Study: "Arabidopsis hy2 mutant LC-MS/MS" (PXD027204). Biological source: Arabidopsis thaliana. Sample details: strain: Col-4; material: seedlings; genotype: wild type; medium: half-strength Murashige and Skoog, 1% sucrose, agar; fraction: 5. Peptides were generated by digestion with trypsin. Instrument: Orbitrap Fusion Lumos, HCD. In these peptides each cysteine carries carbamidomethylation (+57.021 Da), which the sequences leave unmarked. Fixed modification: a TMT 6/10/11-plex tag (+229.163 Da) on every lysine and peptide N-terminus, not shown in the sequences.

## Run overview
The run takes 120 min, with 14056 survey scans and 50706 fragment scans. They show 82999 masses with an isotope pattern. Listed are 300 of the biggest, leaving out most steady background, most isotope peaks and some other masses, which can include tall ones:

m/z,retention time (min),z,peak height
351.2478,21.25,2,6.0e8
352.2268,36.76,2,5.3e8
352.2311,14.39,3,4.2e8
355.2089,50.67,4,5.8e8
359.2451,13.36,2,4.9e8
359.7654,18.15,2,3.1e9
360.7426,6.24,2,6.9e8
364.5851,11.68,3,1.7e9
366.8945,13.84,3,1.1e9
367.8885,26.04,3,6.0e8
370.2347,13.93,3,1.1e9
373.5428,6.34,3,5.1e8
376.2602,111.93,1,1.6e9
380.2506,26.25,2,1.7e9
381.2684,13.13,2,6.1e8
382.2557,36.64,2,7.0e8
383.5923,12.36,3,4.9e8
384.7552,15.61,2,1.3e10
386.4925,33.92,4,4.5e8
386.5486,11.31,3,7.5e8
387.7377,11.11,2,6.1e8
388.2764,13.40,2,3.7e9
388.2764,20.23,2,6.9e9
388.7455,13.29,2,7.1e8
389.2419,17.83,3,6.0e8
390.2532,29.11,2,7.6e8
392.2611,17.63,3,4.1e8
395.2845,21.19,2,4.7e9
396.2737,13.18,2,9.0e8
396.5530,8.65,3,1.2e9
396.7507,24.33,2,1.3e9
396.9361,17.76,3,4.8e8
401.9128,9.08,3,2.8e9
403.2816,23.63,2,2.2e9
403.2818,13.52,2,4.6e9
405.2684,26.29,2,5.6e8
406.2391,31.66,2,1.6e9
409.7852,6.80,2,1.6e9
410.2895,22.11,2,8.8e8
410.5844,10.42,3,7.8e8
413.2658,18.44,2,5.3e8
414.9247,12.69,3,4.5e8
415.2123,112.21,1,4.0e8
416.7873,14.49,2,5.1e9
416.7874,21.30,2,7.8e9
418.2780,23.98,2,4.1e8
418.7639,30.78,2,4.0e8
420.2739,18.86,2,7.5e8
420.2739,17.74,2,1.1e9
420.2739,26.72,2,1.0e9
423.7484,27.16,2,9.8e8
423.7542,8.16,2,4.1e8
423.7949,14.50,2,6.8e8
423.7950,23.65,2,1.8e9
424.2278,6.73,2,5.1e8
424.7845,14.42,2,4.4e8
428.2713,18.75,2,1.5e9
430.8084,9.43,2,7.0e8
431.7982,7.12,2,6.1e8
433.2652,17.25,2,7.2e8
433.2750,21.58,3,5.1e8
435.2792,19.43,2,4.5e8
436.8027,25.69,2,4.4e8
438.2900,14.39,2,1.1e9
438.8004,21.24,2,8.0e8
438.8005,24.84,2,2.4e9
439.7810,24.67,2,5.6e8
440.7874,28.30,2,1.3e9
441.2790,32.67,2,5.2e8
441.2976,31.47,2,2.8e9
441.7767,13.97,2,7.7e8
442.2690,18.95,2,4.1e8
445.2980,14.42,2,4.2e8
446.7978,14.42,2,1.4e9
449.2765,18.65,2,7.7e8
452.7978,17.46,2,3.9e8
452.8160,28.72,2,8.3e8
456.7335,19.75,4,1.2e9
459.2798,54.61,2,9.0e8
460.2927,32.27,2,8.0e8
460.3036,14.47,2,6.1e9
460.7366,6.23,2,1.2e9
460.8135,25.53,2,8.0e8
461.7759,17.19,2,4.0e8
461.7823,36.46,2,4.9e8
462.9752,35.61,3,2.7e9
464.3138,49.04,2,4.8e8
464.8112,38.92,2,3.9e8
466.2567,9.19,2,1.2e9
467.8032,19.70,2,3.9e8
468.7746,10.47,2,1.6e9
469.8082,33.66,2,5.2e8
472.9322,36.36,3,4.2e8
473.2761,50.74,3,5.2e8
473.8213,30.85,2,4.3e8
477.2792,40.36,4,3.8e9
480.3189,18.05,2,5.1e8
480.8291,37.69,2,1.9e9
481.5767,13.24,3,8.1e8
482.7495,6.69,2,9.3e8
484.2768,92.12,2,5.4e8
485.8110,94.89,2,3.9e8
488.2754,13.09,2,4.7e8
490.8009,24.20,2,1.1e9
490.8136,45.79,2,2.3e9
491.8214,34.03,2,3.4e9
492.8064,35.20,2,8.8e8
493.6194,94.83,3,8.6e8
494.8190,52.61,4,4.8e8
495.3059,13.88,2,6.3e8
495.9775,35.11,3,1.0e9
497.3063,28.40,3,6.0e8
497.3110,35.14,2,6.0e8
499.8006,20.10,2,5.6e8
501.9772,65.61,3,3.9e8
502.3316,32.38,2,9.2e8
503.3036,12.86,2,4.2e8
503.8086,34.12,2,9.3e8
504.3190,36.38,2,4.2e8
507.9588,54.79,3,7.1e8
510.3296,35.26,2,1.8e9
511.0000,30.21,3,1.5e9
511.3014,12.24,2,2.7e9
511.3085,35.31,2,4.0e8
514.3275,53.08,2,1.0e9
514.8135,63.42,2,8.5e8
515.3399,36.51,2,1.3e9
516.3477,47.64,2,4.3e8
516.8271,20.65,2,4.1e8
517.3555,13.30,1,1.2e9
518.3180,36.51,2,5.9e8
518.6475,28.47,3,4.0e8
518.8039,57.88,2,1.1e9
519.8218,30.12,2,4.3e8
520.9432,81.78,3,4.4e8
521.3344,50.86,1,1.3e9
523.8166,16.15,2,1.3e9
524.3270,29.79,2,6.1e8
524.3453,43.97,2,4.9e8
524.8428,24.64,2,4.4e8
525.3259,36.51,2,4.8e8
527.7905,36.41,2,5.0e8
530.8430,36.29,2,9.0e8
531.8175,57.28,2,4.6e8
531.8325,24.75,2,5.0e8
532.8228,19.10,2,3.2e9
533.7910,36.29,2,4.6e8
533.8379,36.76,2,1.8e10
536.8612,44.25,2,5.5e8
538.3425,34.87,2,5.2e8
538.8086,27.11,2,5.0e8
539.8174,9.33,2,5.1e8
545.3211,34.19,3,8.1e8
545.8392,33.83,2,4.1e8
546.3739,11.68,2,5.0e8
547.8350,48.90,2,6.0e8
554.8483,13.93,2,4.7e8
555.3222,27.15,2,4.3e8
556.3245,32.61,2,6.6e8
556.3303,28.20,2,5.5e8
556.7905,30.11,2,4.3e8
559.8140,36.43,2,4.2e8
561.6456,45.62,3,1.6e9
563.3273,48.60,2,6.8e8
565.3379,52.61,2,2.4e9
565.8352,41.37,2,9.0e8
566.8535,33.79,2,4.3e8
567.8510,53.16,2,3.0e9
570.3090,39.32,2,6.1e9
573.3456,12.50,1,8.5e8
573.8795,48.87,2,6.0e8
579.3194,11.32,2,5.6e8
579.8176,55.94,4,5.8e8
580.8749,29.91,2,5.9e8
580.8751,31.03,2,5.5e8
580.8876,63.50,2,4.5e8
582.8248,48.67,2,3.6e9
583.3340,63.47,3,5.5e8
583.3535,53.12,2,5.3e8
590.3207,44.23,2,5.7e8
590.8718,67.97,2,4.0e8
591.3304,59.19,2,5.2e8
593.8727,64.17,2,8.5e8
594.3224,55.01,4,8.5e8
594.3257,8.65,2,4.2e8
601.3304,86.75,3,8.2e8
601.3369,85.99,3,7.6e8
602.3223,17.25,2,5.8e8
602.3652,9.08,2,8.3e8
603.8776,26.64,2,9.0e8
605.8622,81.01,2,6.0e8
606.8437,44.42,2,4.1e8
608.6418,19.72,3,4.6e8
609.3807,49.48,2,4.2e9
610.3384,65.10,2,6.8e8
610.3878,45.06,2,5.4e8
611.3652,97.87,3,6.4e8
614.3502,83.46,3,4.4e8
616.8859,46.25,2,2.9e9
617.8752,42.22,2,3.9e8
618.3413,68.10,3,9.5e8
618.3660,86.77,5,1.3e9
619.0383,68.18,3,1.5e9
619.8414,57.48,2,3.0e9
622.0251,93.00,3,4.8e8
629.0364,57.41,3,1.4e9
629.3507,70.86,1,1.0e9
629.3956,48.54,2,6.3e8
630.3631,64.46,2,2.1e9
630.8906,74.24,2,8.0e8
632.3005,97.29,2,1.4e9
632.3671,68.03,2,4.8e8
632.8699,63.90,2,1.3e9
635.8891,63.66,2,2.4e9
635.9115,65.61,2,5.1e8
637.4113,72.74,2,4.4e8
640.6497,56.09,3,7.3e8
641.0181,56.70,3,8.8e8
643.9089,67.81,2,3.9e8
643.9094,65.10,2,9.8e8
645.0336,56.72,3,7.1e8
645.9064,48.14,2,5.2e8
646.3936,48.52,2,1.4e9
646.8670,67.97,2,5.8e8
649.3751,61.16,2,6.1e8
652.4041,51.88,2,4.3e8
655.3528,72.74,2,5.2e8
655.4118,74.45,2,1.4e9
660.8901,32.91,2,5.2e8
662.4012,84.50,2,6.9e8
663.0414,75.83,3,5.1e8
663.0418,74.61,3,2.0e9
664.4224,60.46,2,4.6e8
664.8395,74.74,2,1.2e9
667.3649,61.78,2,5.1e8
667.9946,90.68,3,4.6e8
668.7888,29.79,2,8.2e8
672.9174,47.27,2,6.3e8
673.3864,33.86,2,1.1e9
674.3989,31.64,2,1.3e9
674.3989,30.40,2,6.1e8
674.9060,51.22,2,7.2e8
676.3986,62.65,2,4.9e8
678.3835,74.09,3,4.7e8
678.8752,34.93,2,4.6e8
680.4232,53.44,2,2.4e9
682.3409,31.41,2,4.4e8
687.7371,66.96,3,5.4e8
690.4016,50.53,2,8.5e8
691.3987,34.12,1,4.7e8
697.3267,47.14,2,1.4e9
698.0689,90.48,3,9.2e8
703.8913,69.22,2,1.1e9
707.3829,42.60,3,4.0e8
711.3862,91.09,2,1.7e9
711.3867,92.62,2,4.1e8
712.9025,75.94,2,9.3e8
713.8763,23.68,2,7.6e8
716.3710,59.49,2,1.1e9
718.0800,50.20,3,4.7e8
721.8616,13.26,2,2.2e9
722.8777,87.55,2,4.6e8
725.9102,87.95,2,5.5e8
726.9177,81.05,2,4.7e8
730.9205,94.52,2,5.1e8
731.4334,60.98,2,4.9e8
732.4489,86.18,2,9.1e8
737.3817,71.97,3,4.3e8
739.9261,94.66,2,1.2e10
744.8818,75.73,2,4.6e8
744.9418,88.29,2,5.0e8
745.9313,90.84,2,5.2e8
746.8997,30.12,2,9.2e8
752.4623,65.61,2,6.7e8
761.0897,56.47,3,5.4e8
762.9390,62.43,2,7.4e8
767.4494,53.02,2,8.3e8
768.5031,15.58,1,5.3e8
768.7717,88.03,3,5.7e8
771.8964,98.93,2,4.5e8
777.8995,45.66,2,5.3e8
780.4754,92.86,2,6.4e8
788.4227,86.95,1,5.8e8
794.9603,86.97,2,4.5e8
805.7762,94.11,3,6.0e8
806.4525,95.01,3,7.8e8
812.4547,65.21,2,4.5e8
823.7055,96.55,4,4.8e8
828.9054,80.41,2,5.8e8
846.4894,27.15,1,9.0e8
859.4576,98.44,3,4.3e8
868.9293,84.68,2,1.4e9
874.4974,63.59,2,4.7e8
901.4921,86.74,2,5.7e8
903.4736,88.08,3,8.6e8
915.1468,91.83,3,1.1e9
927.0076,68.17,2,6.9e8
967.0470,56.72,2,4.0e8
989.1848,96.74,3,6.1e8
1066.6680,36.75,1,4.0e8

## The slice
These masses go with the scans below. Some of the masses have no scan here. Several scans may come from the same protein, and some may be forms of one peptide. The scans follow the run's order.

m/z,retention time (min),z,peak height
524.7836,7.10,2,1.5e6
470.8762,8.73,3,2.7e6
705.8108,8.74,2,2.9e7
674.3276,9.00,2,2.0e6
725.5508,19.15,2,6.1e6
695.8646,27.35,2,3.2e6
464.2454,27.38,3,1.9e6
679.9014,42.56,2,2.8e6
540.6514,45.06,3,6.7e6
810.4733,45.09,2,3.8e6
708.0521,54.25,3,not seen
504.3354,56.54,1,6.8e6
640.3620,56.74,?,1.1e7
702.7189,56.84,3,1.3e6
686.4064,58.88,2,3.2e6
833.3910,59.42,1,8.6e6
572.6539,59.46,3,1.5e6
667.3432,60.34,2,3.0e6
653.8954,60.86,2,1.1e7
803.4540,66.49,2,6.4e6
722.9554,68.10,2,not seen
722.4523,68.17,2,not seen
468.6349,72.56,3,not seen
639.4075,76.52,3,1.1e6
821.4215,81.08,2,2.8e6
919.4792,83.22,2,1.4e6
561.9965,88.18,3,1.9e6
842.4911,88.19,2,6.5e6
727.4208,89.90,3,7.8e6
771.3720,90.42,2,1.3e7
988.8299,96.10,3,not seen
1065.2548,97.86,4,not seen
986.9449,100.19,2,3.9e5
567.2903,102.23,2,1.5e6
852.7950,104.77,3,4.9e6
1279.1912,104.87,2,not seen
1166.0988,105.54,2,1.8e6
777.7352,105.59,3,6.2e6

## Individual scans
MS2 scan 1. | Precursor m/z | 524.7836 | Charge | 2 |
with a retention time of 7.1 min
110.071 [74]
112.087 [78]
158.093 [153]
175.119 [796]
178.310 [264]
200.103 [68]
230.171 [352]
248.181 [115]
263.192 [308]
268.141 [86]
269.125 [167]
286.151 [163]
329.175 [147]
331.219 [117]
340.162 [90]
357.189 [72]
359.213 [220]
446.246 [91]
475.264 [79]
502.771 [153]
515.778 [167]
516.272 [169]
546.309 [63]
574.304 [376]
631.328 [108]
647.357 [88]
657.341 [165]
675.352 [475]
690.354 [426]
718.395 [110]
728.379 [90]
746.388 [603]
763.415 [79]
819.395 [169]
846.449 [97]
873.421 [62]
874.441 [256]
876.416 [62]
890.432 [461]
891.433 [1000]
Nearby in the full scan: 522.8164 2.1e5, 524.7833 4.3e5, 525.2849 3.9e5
Top candidate: TSQEQAR
Estimated confidence: about even, 60%
Other possibilities: TSQEAQR [less likely, 10%]; another sequence or form [less likely, 30%]
Two adjacent residues could be the other way round.
Explained peaks (best match): {"112.087": "imm(R-NH3)", "158.093": "y1-NH3", "175.119": "y1", "230.171": "intact tag", "331.219": "b1", "357.189": "y3-NH3", "515.778": "precursor-H2O²⁺", "516.272": "precursor-NH3²⁺", "546.309": "b3", "647.357": "a4", "657.341": "b4-H2O", "675.352": "b4", "846.449": "a6", "874.441": "b6"}

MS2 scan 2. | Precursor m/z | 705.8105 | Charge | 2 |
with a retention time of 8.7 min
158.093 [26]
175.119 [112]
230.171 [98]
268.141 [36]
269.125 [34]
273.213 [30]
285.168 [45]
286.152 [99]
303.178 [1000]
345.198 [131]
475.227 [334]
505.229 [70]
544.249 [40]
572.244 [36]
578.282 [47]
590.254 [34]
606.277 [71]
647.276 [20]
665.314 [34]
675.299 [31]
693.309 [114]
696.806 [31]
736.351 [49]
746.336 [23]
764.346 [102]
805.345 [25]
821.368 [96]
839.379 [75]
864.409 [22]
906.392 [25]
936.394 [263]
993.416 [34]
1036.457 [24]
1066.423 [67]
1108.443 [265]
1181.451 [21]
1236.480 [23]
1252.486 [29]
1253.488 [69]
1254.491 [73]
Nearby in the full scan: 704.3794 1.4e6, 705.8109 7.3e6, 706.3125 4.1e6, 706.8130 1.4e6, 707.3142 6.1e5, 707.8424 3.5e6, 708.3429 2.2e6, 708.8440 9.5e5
Top candidate: DSM[+15.9949]NQDEGNR
Estimated confidence: more likely than not, 80%
Other possibilities: another sequence or form [less likely, 20%]
Explained peaks: {"158.093": "y1-NH3", "175.119": "y1", "230.171": "intact tag", "345.198": "b1", "475.227": "y4", "572.244": "y5-H2O", "590.254": "y5", "665.314": "a4", "675.299": "b4-H2O", "693.309": "b4", "696.806": "precursor-H2O²⁺", "821.368": "b5", "936.394": "b6", "1066.423": "y9"}

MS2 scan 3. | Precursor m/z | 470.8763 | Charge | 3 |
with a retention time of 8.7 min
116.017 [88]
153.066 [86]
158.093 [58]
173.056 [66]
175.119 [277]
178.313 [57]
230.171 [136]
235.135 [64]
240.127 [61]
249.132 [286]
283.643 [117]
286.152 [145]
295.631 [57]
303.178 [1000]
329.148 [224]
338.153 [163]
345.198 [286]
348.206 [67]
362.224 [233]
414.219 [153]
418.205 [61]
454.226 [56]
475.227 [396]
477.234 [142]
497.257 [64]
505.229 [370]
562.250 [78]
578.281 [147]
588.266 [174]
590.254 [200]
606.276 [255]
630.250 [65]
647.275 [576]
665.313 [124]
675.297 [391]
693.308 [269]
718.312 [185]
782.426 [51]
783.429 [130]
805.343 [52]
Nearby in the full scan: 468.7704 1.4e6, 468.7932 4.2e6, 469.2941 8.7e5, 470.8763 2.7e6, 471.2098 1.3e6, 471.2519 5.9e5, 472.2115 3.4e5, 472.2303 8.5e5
Top candidate: DSM[+15.9949]NQDEGNR
Estimated confidence: more likely than not, 80%
Other possibilities: another sequence or form [less likely, 20%]
Explained peaks: {"158.093": "y1-NH3", "175.119": "y1", "230.171": "intact tag", "295.631": "y5²⁺", "345.198": "b1", "414.219": "b2-H2O", "475.227": "y4", "590.254": "y5", "665.313": "a4", "675.297": "b4-H2O", "693.308": "b4", "718.312": "y6"}

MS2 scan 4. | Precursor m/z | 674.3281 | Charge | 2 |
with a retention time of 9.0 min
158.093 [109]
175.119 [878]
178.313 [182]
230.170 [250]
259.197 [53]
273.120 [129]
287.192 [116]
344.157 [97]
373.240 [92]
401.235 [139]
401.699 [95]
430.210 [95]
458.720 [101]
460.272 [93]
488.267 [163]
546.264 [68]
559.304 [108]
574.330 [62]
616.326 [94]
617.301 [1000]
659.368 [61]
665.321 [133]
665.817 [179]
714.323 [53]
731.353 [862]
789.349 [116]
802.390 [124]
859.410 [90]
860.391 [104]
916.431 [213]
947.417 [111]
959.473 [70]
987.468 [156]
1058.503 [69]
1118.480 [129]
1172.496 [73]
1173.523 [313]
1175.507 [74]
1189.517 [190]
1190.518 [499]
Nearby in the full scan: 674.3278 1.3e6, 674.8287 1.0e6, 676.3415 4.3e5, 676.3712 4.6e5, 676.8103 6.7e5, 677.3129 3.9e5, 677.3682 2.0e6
Top candidate: GNSAGDAGGAADR
Estimated confidence: almost certain, 99%
Explained peaks: {"158.093": "y1-NH3", "175.119": "y1", "230.170": "intact tag", "259.197": "a1", "273.120": "y2-NH3", "287.192": "b1", "344.157": "y3-NH3", "373.240": "a2", "401.235": "b2", "460.272": "a3", "488.267": "b3", "546.264": "y6", "559.304": "b4", "616.326": "b5", "617.301": "y7", "665.321": "precursor-H2O²⁺", "665.817": "precursor-NH3²⁺", "714.323": "b6-NH3", "731.353": "b6", "789.349": "y9", "802.390": "b7", "859.410": "b8", "860.391": "y10", "916.431": "b9", "947.417": "y11", "959.473": "a10", "987.468": "b10", "1058.503": "b11"}

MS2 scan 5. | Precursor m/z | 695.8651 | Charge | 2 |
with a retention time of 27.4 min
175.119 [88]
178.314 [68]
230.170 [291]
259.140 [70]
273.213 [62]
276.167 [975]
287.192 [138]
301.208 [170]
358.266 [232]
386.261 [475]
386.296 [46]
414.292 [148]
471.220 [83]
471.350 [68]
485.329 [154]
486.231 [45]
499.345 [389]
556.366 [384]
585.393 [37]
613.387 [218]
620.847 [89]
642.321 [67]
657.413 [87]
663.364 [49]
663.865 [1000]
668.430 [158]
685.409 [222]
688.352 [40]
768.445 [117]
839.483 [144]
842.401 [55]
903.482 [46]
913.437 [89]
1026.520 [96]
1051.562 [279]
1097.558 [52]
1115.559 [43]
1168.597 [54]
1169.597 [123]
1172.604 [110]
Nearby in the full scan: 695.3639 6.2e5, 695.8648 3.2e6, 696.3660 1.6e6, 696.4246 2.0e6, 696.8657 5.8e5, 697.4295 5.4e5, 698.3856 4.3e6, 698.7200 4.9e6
Top candidate: ALAAEM[+15.9949]APDTR
Estimated confidence: almost certain, 99%
Explained peaks: {"175.119": "y1", "230.170": "intact tag", "259.140": "y2-NH3", "273.213": "a1", "276.167": "y2", "301.208": "b1", "386.296": "a2", "414.292": "b2", "471.220": "y4-NH3", "485.329": "b3", "556.366": "b4", "642.321": "y6-CH4SO", "657.413": "a5", "663.865": "precursor-CH4SO²⁺", "685.409": "b5", "768.445": "b6-CH4SO", "839.483": "b7-CH4SO", "842.401": "y8-CH4SO", "903.482": "b7", "913.437": "y9-CH4SO", "1026.520": "y10-CH4SO", "1051.562": "b9-CH4SO", "1097.558": "b9-H2O", "1115.559": "b9"}

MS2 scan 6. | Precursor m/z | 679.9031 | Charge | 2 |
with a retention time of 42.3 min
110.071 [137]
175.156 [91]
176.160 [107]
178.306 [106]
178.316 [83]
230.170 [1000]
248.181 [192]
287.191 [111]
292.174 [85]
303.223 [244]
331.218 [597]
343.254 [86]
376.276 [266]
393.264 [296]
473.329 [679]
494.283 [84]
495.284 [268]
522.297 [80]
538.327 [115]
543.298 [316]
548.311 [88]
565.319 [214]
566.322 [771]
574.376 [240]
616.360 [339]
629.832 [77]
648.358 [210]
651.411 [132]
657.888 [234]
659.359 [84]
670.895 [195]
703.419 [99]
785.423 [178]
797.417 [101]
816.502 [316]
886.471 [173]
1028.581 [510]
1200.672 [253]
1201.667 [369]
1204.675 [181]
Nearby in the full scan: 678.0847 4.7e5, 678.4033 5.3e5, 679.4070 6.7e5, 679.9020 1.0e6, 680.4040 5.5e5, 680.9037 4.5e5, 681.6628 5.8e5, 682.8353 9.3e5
Top candidate: TPDLETPK
Estimated confidence: almost certain, 99%
Explained peaks: {"230.170": "intact tag", "303.223": "a1", "331.218": "b1", "376.276": "y1", "473.329": "y2", "543.298": "b3", "574.376": "y3", "670.895": "precursor-H2O²⁺", "703.419": "y4", "785.423": "b5", "816.502": "y5", "886.471": "b6", "1028.581": "y7"}

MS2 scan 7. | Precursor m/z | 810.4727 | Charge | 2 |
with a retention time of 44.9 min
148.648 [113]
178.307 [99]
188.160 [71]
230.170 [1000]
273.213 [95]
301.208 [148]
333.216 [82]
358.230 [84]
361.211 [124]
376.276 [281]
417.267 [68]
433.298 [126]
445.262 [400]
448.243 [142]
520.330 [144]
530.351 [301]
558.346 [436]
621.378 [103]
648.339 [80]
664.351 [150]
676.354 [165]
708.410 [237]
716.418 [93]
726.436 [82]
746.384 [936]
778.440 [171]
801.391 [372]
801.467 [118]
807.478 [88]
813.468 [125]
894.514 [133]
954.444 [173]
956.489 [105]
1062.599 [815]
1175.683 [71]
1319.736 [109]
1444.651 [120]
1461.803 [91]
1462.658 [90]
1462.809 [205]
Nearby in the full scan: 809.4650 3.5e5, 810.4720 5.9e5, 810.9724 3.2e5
Top candidate: AGSLPASVSTSGK
Estimated confidence: almost certain, 99%
Explained peaks: {"230.170": "intact tag", "273.213": "a1", "301.208": "b1", "358.230": "b2", "376.276": "y1", "417.267": "a3", "433.298": "y2", "445.262": "b3", "520.330": "y3", "530.351": "a4", "558.346": "b4", "621.378": "y4", "708.410": "y5", "726.436": "b6", "801.467": "precursor-H2O²⁺", "807.478": "y6", "813.468": "b7", "894.514": "y7", "1062.599": "y9", "1175.683": "y10", "1319.736": "y12"}

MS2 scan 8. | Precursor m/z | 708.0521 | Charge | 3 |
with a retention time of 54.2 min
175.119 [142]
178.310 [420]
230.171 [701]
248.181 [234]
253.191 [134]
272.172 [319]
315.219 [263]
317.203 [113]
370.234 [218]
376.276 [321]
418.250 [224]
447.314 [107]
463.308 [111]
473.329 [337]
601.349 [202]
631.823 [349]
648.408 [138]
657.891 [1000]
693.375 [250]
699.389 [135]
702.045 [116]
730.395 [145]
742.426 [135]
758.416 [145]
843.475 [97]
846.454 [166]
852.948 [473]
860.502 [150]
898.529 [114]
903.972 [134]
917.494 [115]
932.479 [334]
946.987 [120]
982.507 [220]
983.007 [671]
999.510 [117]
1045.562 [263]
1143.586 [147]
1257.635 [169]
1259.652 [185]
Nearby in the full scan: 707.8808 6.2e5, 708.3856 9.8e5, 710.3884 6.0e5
Top candidate: STPQSIW[+31.9898]YGPDRPK
Estimated confidence: highly likely, 85%
Other possibilities: another sequence or form [less likely, 15%]
Explained peaks: {"230.171": "intact tag", "315.219": "y3²⁺", "317.203": "b1", "376.276": "y1", "418.250": "b2", "473.329": "y2", "631.823": "y8-NH3²⁺", "702.045": "precursor-H2O³⁺", "730.395": "b5", "843.475": "b6", "852.948": "y12²⁺", "898.529": "y6"}

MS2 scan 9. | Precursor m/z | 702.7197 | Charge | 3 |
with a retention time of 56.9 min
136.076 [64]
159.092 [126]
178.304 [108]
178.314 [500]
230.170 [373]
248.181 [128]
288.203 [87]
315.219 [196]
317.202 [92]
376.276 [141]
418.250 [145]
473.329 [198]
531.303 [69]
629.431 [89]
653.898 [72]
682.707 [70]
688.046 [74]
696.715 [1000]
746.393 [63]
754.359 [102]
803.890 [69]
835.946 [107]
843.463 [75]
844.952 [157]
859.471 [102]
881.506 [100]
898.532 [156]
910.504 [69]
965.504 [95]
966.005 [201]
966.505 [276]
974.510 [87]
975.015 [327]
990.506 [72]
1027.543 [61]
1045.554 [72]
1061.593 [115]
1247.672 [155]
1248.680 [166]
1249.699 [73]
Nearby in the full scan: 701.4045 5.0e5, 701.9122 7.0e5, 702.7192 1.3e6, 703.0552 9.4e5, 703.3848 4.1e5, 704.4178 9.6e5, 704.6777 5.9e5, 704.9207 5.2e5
Against scan 8, the neutral mass is about 16.00 Da lighter. Recurring here: scan 8's b1, b2, y1, y2, y3²⁺ and y6. Moved by the same mass, divided by the ion's charge: that scan's y12²⁺ to 844.952.
Top candidate: STP[+15.9949]QSIWYGPDRPK
Estimated confidence: more likely than not, 65%
Other possibilities: another sequence or form [less likely, 35%]
Explained peaks: {"136.076": "imm(Y)", "159.092": "imm(W)", "230.170": "intact tag", "315.219": "y3²⁺", "317.202": "b1", "376.276": "y1", "418.250": "b2", "473.329": "y2", "531.303": "b3", "629.431": "y3", "696.715": "precursor-H2O³⁺", "746.393": "b5", "835.946": "y12-H2O²⁺", "844.952": "y12²⁺", "859.471": "b6", "881.506": "y6-NH3", "898.532": "y6", "1027.543": "b7-H2O", "1045.554": "b7", "1061.593": "y7", "1247.672": "y8", "1248.680": "y8 M+1"}

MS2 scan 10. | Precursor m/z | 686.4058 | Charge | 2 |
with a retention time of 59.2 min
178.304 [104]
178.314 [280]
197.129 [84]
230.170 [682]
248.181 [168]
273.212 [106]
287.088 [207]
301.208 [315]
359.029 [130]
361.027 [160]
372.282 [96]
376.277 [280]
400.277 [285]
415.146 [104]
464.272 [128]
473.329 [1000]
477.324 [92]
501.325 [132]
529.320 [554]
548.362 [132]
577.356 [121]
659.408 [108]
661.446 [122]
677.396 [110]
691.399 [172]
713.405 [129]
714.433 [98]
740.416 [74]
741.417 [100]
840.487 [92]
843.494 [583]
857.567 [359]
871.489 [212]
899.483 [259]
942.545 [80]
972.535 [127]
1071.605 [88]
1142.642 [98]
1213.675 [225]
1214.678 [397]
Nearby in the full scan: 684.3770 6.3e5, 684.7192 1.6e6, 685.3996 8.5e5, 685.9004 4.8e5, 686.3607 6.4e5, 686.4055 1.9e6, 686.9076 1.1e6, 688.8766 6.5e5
Top candidate: AVEPSWPK
Estimated confidence: almost certain, 99%
Explained peaks: {"230.170": "intact tag", "273.212": "a1", "301.208": "b1", "372.282": "a2", "376.277": "y1", "400.277": "b2", "473.329": "y2", "501.325": "a3", "529.320": "b3", "659.408": "y3", "677.396": "precursor-H2O²⁺", "713.405": "b5", "843.494": "y5", "871.489": "a6", "899.483": "b6", "972.535": "y6", "1071.605": "y7"}

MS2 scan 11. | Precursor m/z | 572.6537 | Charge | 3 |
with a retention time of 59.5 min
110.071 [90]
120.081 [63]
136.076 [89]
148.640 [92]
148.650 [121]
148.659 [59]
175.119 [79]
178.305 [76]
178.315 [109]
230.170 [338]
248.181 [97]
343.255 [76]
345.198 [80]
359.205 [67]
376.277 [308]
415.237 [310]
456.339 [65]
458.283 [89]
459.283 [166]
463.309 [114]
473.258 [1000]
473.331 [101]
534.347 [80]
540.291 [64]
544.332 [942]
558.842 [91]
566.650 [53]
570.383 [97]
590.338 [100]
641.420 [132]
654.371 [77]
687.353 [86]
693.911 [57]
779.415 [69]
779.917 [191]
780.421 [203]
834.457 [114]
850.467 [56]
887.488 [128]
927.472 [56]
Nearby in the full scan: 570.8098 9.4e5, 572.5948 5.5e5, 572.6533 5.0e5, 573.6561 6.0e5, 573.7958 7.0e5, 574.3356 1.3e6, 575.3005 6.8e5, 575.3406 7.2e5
Top candidate: LLNAMDSAGVRPSR
Estimated confidence: almost certain, 99%
Explained peaks: {"175.119": "y1", "230.170": "intact tag", "343.255": "b1", "359.205": "y3", "415.237": "y8²⁺", "456.339": "b2", "566.650": "precursor-H2O³⁺", "570.383": "b3", "641.420": "b4", "654.371": "y6-NH3", "687.353": "y13²⁺", "887.488": "b6", "927.472": "y9-NH3"}

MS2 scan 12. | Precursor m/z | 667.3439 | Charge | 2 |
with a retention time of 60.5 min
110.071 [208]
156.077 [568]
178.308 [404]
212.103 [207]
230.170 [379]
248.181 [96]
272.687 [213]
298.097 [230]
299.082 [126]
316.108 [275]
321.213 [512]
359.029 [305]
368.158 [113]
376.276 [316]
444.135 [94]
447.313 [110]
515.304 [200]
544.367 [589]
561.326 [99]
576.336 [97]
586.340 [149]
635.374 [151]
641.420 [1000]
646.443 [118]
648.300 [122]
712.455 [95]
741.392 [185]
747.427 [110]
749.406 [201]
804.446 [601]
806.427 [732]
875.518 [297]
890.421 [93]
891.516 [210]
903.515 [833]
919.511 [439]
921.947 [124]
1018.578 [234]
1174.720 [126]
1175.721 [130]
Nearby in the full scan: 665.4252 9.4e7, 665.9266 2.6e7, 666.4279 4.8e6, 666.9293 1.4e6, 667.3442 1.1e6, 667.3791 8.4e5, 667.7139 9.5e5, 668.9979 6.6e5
Top candidate: GIDAYGIVCH
Estimated confidence: almost certain, 99%
Explained peaks: {"110.071": "imm(H)", "156.077": "y1", "230.170": "intact tag", "298.097": "y2-H2O", "316.108": "y2", "515.304": "b3", "586.340": "b4", "749.406": "b5", "806.427": "b6", "891.516": "a7", "919.511": "b7", "1018.578": "b8"}

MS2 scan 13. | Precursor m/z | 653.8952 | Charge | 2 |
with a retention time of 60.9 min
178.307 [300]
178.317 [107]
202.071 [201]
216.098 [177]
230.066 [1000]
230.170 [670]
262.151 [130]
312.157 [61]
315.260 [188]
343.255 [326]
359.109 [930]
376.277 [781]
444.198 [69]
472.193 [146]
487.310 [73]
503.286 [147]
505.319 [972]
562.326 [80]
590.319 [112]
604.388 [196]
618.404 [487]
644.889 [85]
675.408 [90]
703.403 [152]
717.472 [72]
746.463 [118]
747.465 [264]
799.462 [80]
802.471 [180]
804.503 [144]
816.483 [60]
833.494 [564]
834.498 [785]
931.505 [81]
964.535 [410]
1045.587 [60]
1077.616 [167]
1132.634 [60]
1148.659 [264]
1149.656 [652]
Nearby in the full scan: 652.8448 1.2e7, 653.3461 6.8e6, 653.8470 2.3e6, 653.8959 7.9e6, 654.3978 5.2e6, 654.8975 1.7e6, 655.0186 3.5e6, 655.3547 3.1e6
Top candidate: ICSIVEK
Estimated confidence: almost certain, 99%
Explained peaks: {"230.170": "intact tag", "315.260": "a1", "343.255": "b1", "376.277": "y1", "487.310": "y2-H2O", "503.286": "b2", "505.319": "y2", "562.326": "a3", "590.319": "b3", "604.388": "y3", "644.889": "precursor-H2O²⁺", "675.408": "a4", "703.403": "b4", "717.472": "y4", "802.471": "b5", "804.503": "y5", "964.535": "y6"}

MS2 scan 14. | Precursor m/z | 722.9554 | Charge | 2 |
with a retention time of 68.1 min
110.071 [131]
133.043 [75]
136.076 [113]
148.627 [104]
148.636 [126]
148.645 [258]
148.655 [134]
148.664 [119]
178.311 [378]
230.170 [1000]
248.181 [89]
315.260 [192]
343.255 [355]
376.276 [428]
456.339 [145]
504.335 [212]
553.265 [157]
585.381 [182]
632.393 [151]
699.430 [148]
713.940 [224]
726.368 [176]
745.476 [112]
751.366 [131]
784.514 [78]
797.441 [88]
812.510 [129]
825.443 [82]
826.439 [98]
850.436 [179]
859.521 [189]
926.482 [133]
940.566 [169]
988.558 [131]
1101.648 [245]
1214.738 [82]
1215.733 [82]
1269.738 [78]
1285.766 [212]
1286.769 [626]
Top candidate: ILENLQQK isolated at M+1
Estimated confidence: almost certain, 99%
Explained peaks: {"230.170": "intact tag", "315.260": "a1", "343.255": "b1", "376.276": "y1", "456.339": "b2", "504.335": "y2", "585.381": "b3", "632.393": "y3", "699.430": "b4", "713.940": "precursor-NH3²⁺", "745.476": "y4", "784.514": "a5", "812.510": "b5", "859.521": "y5", "940.566": "b6", "988.558": "y6", "1101.648": "y7"}

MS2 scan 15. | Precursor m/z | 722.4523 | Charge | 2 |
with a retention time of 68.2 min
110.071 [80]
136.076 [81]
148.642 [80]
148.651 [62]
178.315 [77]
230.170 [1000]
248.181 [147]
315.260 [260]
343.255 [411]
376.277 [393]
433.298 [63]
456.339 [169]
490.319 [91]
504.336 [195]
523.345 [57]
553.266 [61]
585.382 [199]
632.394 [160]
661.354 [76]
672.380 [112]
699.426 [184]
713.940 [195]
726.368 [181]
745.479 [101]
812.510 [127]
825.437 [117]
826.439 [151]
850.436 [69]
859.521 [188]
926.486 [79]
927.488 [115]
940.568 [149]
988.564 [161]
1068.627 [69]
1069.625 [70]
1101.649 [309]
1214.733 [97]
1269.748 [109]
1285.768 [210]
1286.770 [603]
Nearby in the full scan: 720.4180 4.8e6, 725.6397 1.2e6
Top candidate: ILENLQQK
Estimated confidence: almost certain, 99%
Explained peaks: {"230.170": "intact tag", "315.260": "a1", "343.255": "b1", "376.277": "y1", "456.339": "b2", "504.336": "y2", "585.382": "b3", "632.394": "y3", "699.426": "b4", "713.940": "precursor-NH3²⁺", "745.479": "y4", "812.510": "b5", "859.521": "y5", "940.568": "b6", "988.564": "y6", "1068.627": "b7", "1069.625": "b7 M+1", "1101.649": "y7"}

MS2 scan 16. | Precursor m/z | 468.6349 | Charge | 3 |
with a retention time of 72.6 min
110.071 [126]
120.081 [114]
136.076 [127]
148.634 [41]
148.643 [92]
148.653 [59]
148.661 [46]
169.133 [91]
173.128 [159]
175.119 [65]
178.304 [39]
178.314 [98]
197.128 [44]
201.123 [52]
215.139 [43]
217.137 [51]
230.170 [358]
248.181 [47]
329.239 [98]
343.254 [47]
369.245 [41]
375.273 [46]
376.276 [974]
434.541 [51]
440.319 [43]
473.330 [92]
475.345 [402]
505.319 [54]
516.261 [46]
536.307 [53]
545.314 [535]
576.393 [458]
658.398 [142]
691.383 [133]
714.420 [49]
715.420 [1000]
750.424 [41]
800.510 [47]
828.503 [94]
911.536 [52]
Top candidate: VTDLGITVK
Estimated confidence: almost certain, 98%
Explained peaks: {"173.128": "internal-TV-CO", "197.128": "internal-IT-H2O", "201.123": "internal-TV", "215.139": "internal-IT", "230.170": "intact tag", "329.239": "b1", "376.276": "y1", "475.345": "y2", "545.314": "b3", "576.393": "y3", "658.398": "b4", "715.420": "b5", "800.510": "a6", "828.503": "b6", "911.536": "b7-H2O"}

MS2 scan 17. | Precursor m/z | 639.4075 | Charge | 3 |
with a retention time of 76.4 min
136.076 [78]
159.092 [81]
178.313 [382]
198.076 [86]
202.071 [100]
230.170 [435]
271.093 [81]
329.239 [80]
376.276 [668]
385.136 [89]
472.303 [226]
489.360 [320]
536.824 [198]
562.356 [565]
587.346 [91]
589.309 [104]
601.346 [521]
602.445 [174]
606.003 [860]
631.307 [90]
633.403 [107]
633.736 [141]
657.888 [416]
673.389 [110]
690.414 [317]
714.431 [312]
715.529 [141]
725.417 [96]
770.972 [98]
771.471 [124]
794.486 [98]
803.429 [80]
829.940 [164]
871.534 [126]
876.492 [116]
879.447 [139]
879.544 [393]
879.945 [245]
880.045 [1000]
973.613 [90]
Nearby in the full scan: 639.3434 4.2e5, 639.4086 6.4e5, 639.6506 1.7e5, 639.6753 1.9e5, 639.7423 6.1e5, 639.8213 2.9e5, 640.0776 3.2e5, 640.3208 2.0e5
Top candidate: VKQEEELLLK
Estimated confidence: almost certain, 99%
Explained peaks: {"230.170": "intact tag", "329.239": "b1", "376.276": "y1", "472.303": "b4²⁺", "489.360": "y2", "536.824": "b5²⁺", "601.346": "b6²⁺", "602.445": "y3", "633.403": "precursor-H2O³⁺", "633.736": "precursor-NH3³⁺", "657.888": "b7²⁺", "714.431": "b8²⁺", "715.529": "y4", "770.972": "b9²⁺", "771.471": "b9²⁺ M+1", "794.486": "y9²⁺", "973.613": "y6"}

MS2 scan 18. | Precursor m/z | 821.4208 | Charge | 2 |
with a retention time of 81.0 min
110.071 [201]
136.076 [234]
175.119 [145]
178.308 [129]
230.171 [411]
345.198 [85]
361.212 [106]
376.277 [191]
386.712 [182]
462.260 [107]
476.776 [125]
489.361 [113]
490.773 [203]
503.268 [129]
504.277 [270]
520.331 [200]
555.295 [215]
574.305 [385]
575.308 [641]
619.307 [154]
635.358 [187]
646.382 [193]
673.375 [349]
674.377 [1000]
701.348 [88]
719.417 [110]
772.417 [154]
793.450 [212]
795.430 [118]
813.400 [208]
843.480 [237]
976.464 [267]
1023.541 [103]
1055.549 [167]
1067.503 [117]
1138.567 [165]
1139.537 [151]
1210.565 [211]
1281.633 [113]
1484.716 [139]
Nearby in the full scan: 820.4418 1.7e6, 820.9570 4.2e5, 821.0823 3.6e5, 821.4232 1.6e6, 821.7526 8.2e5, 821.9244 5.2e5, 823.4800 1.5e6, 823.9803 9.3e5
Top candidate: MTIGYIDDVTER
Estimated confidence: almost certain, 99%
Explained peaks: {"136.076": "imm(Y)", "175.119": "y1", "230.171": "intact tag", "361.212": "b1", "462.260": "b2", "504.277": "y4", "619.307": "y5", "795.430": "b5", "1023.541": "b7", "1067.503": "y9", "1138.567": "b8", "1281.633": "y11"}
Likely interfering peptide: YAYEGYYAPVPWHDGSK (3+, m/z 821.08): y1 376.277, y3 520.331, y4 635.358, y5 772.417, b5 813.400, b6 976.464, y7 1055.549, b8 1210.565

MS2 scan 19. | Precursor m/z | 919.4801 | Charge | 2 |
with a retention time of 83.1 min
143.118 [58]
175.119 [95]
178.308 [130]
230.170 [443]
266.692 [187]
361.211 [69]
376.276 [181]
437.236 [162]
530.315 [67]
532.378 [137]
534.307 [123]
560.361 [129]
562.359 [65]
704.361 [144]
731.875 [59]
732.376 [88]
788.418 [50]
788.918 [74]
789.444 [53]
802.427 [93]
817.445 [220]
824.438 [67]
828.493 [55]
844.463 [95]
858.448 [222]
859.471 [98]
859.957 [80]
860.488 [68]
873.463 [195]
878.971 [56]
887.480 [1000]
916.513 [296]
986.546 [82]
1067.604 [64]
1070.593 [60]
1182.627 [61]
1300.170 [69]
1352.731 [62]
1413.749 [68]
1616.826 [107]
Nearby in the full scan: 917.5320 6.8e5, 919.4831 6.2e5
Top candidate: MGTNALVPGFEM[+15.9949]GIR
Estimated confidence: highly likely, 90%
Explained peaks: {"175.119": "y1", "230.170": "intact tag", "361.211": "b1", "704.361": "b5", "817.445": "b6", "858.448": "y8-CH4SO", "887.480": "precursor-CH4SO²⁺", "916.513": "b7", "1070.593": "b9", "1413.749": "y14-CH4SO"}

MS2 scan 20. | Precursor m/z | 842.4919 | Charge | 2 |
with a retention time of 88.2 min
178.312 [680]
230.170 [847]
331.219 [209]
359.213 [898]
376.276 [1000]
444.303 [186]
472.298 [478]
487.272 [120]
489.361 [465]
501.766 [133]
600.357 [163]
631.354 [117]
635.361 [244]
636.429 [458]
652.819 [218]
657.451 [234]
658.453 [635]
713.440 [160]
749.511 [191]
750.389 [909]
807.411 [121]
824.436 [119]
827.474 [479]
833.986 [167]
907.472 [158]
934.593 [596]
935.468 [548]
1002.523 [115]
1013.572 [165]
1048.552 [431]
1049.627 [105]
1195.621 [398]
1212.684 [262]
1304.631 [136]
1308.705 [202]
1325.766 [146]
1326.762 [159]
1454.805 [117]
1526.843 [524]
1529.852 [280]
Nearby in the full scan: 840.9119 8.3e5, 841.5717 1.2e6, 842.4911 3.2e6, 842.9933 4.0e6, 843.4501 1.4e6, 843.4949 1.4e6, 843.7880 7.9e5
Top candidate: EIYDGQLFIK
Estimated confidence: almost certain, 99%
Explained peaks: {"230.170": "intact tag", "331.219": "a1", "359.213": "b1", "376.276": "y1", "444.303": "a2", "472.298": "b2", "489.361": "y2", "635.361": "b3", "636.429": "y3", "749.511": "y4", "750.389": "b4", "807.411": "b5", "907.472": "a6", "934.593": "y6", "935.468": "b6", "1048.552": "b7", "1049.627": "y7", "1195.621": "b8", "1212.684": "y8", "1308.705": "b9", "1325.766": "y9", "1326.762": "y9 M+1"}
Likely interfering peptide: RGMDVVDMGNPLSVPVGGATLGR (3+, m/z 843.12): y7 631.354, y9 827.474, b7 1002.523, y11 1013.572, b10 1304.631

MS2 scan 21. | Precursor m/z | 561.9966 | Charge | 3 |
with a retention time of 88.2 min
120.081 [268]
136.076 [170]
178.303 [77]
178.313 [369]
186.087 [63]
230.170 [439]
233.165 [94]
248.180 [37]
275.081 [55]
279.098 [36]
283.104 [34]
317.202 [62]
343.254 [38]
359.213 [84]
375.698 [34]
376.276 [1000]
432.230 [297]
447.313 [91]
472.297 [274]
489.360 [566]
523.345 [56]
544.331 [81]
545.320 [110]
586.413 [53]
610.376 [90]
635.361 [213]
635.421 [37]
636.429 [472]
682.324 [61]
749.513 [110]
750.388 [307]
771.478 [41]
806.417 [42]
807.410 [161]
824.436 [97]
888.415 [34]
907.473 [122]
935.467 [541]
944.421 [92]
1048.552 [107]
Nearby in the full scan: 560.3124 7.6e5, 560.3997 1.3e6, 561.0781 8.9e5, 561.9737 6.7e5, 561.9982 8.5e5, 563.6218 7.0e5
The same neutral mass as scan 20, in a different charge state and at about the same time. Shared peaks include scan 20's b4, b5, b6, b7, y1, y2, y3 and y4.
Top candidate: EIYDGQLFIK
Estimated confidence: almost certain, 99%
Explained peaks: {"120.081": "imm(F)", "136.076": "imm(Y)", "186.087": "internal-GQ", "230.170": "intact tag", "279.098": "internal-YD", "359.213": "b1", "376.276": "y1", "472.297": "b2", "489.360": "y2", "635.361": "b3", "636.429": "y3", "749.513": "y4", "750.388": "b4", "807.410": "b5", "907.473": "a6", "935.467": "b6", "1048.552": "b7"}

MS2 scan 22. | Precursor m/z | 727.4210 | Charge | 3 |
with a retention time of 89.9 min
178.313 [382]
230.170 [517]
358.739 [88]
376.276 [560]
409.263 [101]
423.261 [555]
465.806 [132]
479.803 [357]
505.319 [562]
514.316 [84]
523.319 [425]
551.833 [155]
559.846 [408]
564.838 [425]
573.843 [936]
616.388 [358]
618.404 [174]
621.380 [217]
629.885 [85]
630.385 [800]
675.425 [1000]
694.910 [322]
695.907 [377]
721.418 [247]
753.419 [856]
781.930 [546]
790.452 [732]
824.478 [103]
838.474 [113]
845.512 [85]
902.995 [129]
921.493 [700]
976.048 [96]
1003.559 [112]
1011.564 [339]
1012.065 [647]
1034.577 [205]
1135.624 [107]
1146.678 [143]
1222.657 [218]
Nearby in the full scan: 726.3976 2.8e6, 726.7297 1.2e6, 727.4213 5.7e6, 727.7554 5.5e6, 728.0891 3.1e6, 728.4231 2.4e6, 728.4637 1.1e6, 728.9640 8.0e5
Top candidate: EKEISTLMDGLEK
Estimated confidence: highly likely, 95%
Explained peaks: {"230.170": "intact tag", "358.739": "b2²⁺", "376.276": "y1", "423.261": "b3²⁺", "479.803": "b4²⁺", "505.319": "y2", "514.316": "b5-H2O²⁺", "523.319": "b5²⁺", "564.838": "b6-H2O²⁺", "573.843": "b6²⁺", "618.404": "y3", "621.380": "b7-H2O²⁺", "630.385": "b7²⁺", "675.425": "y4", "695.907": "b8²⁺", "721.418": "precursor-H2O³⁺", "753.419": "b9²⁺", "781.930": "b10²⁺", "790.452": "y5", "838.474": "b11²⁺", "845.512": "b3", "902.995": "b12²⁺", "921.493": "y6", "1034.577": "y7", "1135.624": "y8", "1146.678": "b6", "1222.657": "y9"}

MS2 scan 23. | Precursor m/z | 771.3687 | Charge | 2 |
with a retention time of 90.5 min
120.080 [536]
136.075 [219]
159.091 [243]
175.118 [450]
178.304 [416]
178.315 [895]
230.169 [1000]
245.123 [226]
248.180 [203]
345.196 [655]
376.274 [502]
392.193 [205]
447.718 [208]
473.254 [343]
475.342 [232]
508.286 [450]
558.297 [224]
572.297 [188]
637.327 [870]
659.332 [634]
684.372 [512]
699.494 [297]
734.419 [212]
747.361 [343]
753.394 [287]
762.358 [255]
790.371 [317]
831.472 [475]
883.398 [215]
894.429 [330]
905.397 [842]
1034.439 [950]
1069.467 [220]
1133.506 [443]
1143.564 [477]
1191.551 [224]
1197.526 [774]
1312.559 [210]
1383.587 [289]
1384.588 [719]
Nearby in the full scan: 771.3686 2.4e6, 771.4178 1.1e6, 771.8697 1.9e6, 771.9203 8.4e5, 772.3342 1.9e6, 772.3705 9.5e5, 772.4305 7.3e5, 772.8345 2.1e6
Top candidate: DGAWMDEVFSR
Estimated confidence: almost certain, 99%
Explained peaks: {"120.080": "imm(F)", "159.091": "imm(W)", "175.118": "y1", "230.169": "intact tag", "245.123": "y2-NH3", "345.196": "b1", "392.193": "y3-NH3", "473.254": "b3", "508.286": "y4", "637.327": "y5", "659.332": "b4", "762.358": "precursor-H2O²⁺", "790.371": "b5", "883.398": "y7", "905.397": "b6", "1034.439": "b7", "1069.467": "y8", "1133.506": "b8", "1197.526": "y10"}

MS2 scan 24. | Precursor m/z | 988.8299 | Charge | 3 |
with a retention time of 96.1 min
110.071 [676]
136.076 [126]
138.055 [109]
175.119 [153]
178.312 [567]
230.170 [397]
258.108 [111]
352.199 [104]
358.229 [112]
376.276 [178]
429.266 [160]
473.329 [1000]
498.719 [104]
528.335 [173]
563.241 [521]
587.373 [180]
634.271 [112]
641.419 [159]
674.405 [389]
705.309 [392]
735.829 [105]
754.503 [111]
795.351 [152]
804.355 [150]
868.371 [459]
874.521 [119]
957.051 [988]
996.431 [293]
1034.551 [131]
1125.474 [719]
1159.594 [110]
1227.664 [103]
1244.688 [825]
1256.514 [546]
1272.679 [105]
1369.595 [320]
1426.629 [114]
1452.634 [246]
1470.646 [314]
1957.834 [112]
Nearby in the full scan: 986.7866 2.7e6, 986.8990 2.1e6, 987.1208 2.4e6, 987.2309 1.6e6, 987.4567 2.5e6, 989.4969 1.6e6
Top candidate: DECAYQEMITHLPLCSISNPK
Estimated confidence: almost certain, 99%
Explained peaks: {"110.071": "imm(H)", "136.076": "imm(Y)", "230.170": "intact tag", "258.108": "internal-QE", "352.199": "internal-ITH", "376.276": "y1", "473.329": "y2", "587.373": "y3", "634.271": "b3", "674.405": "y4", "705.309": "b4", "795.351": "b11-H2O²⁺", "804.355": "b11²⁺", "868.371": "b5", "874.521": "y6", "996.431": "b6", "1034.551": "y7", "1125.474": "b7", "1227.664": "y9-NH3", "1244.688": "y9", "1256.514": "b8", "1369.595": "b9", "1452.634": "b10-H2O", "1470.646": "b10"}

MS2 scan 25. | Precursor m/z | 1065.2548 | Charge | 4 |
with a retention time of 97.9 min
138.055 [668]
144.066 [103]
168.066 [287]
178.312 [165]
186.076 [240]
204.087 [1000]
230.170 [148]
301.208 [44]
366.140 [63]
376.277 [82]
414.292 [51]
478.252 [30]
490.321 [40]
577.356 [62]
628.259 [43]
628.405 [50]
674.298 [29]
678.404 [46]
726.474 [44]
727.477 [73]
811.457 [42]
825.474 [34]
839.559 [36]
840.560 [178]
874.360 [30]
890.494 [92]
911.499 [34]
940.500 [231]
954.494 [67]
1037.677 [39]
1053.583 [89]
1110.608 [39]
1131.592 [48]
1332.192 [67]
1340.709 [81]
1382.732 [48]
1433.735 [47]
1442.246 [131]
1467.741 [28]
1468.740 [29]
Top candidate: no reliable match

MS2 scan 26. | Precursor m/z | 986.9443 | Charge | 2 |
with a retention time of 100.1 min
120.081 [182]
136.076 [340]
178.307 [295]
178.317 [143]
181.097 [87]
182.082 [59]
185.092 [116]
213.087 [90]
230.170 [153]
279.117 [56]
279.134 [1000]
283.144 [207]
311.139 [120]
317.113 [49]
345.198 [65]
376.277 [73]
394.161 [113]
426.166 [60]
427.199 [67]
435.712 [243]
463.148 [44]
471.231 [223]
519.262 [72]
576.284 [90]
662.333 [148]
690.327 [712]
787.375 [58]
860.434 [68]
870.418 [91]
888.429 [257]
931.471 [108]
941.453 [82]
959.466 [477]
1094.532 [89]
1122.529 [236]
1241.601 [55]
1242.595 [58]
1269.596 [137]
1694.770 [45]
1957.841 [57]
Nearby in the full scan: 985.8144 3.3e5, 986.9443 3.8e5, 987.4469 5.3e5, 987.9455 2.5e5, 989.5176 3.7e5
Top candidate: DSSGNPTAYFYFDPY
Estimated confidence: almost certain, 99%
Explained peaks: {"120.081": "imm(F)", "136.076": "imm(Y)", "182.082": "y1", "185.092": "internal-DP-CO", "213.087": "internal-DP", "230.170": "intact tag", "279.134": "y2", "283.144": "internal-YF-CO", "311.139": "internal-YF", "345.198": "b1", "394.161": "y3", "426.166": "internal-YFD", "519.262": "b3", "576.284": "b4", "662.333": "a5", "690.327": "b5", "787.375": "b6", "860.434": "a7", "870.418": "b7-H2O", "888.429": "b7", "931.471": "a8", "941.453": "b8-H2O", "959.466": "b8", "1094.532": "a9", "1122.529": "b9", "1241.601": "a10", "1242.595": "a10 M+1", "1269.596": "b10", "1694.770": "b13"}

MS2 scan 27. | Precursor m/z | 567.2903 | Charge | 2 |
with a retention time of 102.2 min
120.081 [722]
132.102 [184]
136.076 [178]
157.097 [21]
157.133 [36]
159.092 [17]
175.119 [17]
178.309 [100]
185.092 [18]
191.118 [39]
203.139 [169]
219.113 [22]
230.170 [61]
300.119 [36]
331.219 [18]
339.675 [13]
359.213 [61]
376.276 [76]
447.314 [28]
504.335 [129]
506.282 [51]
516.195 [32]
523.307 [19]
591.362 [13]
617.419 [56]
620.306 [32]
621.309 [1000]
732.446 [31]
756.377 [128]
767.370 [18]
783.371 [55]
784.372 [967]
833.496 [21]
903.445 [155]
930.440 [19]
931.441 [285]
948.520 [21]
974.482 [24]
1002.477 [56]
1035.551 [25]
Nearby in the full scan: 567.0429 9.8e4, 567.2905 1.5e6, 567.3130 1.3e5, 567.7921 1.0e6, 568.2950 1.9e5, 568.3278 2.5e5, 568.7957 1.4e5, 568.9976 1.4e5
Top candidate: EFDYFAL
Estimated confidence: almost certain, 98%
Explained peaks: {"120.081": "imm(F)", "132.102": "y1", "136.076": "imm(Y)", "191.118": "internal-FA-CO", "203.139": "y2", "219.113": "internal-FA", "230.170": "intact tag", "331.219": "a1", "359.213": "b1", "506.282": "b2", "621.309": "b3", "756.377": "a4", "784.372": "b4", "903.445": "a5", "931.441": "b5", "974.482": "a6", "1002.477": "b6"}

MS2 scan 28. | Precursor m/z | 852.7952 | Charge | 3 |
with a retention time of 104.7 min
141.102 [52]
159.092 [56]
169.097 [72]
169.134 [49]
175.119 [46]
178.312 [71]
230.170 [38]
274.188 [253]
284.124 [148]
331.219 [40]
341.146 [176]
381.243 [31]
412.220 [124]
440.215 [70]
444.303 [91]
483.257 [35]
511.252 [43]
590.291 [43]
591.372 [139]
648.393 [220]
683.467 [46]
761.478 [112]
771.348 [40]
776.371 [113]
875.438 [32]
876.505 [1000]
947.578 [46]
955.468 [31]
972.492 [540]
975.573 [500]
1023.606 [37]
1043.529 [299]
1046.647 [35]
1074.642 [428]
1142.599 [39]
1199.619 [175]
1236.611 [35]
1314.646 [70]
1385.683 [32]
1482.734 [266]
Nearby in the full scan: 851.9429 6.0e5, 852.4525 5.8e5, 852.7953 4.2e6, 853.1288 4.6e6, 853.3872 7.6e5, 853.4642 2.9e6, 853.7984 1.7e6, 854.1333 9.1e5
Top candidate: TLFGIDVVPADGVAPVWNSDVR
Estimated confidence: almost certain, 99%
Explained peaks: {"141.102": "internal-PA-CO", "159.092": "imm(W)", "169.097": "internal-PA", "175.119": "y1", "230.170": "intact tag", "274.188": "y2", "284.124": "internal-PAD", "331.219": "b1", "341.146": "internal-PADG", "440.215": "internal-PADGV", "444.303": "b2", "511.252": "internal-PADGVA", "590.291": "y5", "591.372": "b3", "648.393": "b4", "761.478": "b5", "776.371": "y6", "875.438": "y7", "876.505": "b6", "947.578": "a7", "955.468": "y8-NH3", "972.492": "y8", "975.573": "b7", "1043.529": "y9", "1046.647": "a8", "1074.642": "b8", "1142.599": "y10", "1199.619": "y11", "1314.646": "y12", "1385.683": "y13", "1482.734": "y14"}

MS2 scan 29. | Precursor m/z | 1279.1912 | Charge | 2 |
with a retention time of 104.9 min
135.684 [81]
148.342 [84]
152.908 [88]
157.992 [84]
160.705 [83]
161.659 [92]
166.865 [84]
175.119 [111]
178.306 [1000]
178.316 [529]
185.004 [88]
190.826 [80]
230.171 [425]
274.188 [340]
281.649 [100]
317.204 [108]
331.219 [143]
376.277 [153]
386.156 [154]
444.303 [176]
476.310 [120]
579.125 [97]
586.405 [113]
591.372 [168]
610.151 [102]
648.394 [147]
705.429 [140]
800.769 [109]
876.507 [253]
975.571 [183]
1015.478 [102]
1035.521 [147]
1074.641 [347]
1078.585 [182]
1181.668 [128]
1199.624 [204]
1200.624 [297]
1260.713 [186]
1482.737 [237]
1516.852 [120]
Top candidate: TLFGIDVVPADGVAPVWNSDVR isolated at M+1
Estimated confidence: highly likely, 90%
Explained peaks: {"175.119": "y1", "230.171": "intact tag", "274.188": "y2", "331.219": "b1", "444.303": "b2", "591.372": "b3", "648.394": "b4", "876.507": "b6", "975.571": "b7", "1074.641": "b8", "1199.624": "y11", "1200.624": "y11 M+1", "1482.737": "y14"}

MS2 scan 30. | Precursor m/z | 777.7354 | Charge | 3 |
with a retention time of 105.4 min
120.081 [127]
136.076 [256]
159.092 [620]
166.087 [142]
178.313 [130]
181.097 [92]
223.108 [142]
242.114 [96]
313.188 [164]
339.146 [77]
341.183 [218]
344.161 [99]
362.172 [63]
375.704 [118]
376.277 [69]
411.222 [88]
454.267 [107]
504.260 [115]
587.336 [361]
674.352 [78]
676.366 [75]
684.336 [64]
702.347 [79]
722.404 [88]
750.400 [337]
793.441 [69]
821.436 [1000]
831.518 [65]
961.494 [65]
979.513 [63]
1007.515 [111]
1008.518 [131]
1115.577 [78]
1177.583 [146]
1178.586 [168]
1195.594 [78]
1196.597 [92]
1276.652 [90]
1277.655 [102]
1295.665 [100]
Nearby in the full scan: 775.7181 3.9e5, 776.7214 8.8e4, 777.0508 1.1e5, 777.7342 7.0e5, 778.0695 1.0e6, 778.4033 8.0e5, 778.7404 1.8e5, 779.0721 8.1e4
Top candidate: GSVNYAWTSVPTYPSGVIGF
Estimated confidence: highly likely, 90%
Explained peaks: {"120.081": "imm(F)", "136.076": "imm(Y)", "159.092": "imm(W)", "166.087": "y1", "223.108": "y2", "242.114": "internal-PSG", "341.183": "internal-PSGV", "344.161": "internal-PTY-H2O", "362.172": "internal-PTY", "454.267": "internal-PSGVI", "587.336": "b4", "676.366": "y7", "722.404": "a5", "750.400": "b5", "793.441": "a6", "821.436": "b6", "1007.515": "b7", "1008.518": "b7 M+1", "1177.583": "b9-H2O", "1178.586": "b9-H2O M+1", "1195.594": "b9", "1196.597": "b9 M+1", "1276.652": "b10-H2O", "1277.655": "b10-H2O M+1"}

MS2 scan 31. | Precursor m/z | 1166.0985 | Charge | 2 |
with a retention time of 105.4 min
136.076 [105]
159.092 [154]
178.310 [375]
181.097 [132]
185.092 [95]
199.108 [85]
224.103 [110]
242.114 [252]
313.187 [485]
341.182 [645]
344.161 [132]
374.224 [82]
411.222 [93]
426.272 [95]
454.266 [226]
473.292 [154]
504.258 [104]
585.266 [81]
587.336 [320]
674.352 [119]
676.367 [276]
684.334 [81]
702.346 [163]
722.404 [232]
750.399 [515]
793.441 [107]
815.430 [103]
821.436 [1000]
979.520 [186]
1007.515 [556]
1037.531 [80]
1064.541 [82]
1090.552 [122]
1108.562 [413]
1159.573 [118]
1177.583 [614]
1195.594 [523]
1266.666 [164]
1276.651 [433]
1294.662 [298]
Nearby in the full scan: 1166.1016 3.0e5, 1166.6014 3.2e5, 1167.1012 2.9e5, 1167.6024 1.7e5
Same neutral mass as scan 30, in a different charge state and at about the same time. The peaks in common include that scan's b4, b5, b6, b7, b9 and y7.
Top candidate: GSVNYAWTSVPTYPSGVIGF
Estimated confidence: almost certain, 99%
Explained peaks: {"136.076": "imm(Y)", "159.092": "imm(W)", "181.097": "internal-PT-H2O", "185.092": "internal-PS", "199.108": "internal-PT", "224.103": "internal-PSG-H2O", "242.114": "internal-PSG", "341.182": "internal-PSGV", "374.224": "b2", "454.266": "internal-PSGVI", "473.292": "b3", "587.336": "b4", "676.367": "y7", "722.404": "a5", "750.399": "b5", "793.441": "a6", "821.436": "b6", "979.520": "a7", "1007.515": "b7", "1037.531": "y10", "1090.552": "b8-H2O", "1108.562": "b8", "1177.583": "b9-H2O", "1195.594": "b9", "1266.666": "a10", "1276.651": "b10-H2O", "1294.662": "b10"}

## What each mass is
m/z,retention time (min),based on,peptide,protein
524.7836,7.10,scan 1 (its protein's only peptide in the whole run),TSQEQAR (uncertain),"F5D14.24 protein (Q9LQL1), if the peptide is right (rests on one peptide)"
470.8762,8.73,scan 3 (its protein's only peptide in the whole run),DSM[+15.9949]NQDEGNR (uncertain),"Plant calmodulin-binding protein-like protein (Q9SII1), if the peptide is right (rests on one peptide)"
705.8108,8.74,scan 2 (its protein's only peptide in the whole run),DSM[+15.9949]NQDEGNR (uncertain),"Plant calmodulin-binding protein-like protein (Q9SII1), if the peptide is right (rests on one peptide)"
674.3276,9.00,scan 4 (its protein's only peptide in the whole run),GNSAGDAGGAADR,CDC48E (rests on one peptide)
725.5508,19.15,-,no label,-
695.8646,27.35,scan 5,ALAAEM[+15.9949]APDTR,SDRA
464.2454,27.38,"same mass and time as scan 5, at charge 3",ALAAEM[+15.9949]APDTR,SDRA
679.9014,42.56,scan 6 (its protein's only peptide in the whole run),TPDLETPK,HBP5 (rests on one peptide)
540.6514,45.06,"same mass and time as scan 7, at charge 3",AGSLPASVSTSGK,At1g60070
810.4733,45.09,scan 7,AGSLPASVSTSGK,At1g60070
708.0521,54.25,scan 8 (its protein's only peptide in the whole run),STPQSIW[+31.9898]YGPDRPK,LHCB2.4 (or a close relative) (rests on one peptide)
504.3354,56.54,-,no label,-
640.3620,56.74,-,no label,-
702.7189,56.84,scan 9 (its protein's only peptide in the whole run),STP[+15.9949]QSIWYGPDRPK (uncertain),"LHCB2.4 (or a close relative), if the peptide is right (rests on one peptide)"
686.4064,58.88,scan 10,AVEPSWPK,CYOP
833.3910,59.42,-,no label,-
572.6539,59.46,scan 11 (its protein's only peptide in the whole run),LLNAMDSAGVRPSR,LPE1 (rests on one peptide)
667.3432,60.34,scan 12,GIDAYGIVCH,SDRA
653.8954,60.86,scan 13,ICSIVEK,At1g60070
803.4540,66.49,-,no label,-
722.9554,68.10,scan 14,ILENLQQK isolated at M+1,CRWN3
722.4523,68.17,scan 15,ILENLQQK,CRWN3
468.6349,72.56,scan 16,VTDLGITVK,CRWN3
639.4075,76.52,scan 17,VKQEEELLLK,CRWN3
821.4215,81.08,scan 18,MTIGYIDDVTER,hypothetical protein (A0A7G2EWY0)
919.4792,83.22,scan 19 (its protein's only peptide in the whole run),MGTNALVPGFEM[+15.9949]GIR,FKBP20-2 (rests on one peptide)
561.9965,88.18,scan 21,EIYDGQLFIK,hypothetical protein (A0A7G2EWY0)
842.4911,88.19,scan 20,EIYDGQLFIK,hypothetical protein (A0A7G2EWY0)
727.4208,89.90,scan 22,EKEISTLMDGLEK,RNS2
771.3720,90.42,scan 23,DGAWMDEVFSR,CYOP
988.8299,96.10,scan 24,DECAYQEMITHLPLCSISNPK,SPDSYN2
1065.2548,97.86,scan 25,no label,-
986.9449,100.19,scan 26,DSSGNPTAYFYFDPY,CYOP
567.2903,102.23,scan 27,EFDYFAL,RNS2
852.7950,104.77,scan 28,TLFGIDVVPADGVAPVWNSDVR,CYOP
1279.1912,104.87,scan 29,TLFGIDVVPADGVAPVWNSDVR isolated at M+1,CYOP
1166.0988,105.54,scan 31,GSVNYAWTSVPTYPSGVIGF,SPDSYN2 (or a close relative)
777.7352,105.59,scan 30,GSVNYAWTSVPTYPSGVIGF,SPDSYN2 (or a close relative)

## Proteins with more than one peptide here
- Scans 5 and 12: 2 peptides of Short-chain dehydrogenase/reductase SDRA (SDRA, Q9S9W2). These scans cover residues 59-68 and 172-182 of its 254 residues.
- Scans 7 and 13: 2 peptides of AP-1 complex subunit gamma-2 (At1g60070, Q9ZUI6). These scans cover residues 408-414 and 603-615 of its 862 residues.
- Scans 10, 23, 26, 28 and 29: 4 peptides of Probable cytosolic oligopeptidase A (CYOP, Q949P2). These scans cover residues 50-57, 381-402, 408-422 and 430-440 of its 701 residues.
- Scans 14, 15, 16 and 17: 3 peptides of Protein CROWDED NUCLEI 3 (CRWN3, Q9CA42). These scans cover residues 284-291, 511-520 and 795-803 of its 1085 residues.
- Scans 18, 20 and 21: 2 peptides of hypothetical protein (AT9943_LOCUS15482, A0A7G2EWY0). These scans cover residues 114-123 and 651-662 of its 875 residues.
- Scans 22 and 27: 2 peptides of Ribonuclease 2 (RNS2, P42814). These scans cover residues 31-37 and 93-105 of its 259 residues.
- Scans 24, 30 and 31: 2 peptides of Spermidine synthase 2 (SPDSYN2, O48661). These scans cover residues 106-126 and 262-281 of its 340 residues. 1 of the peptides could also come from a close relative.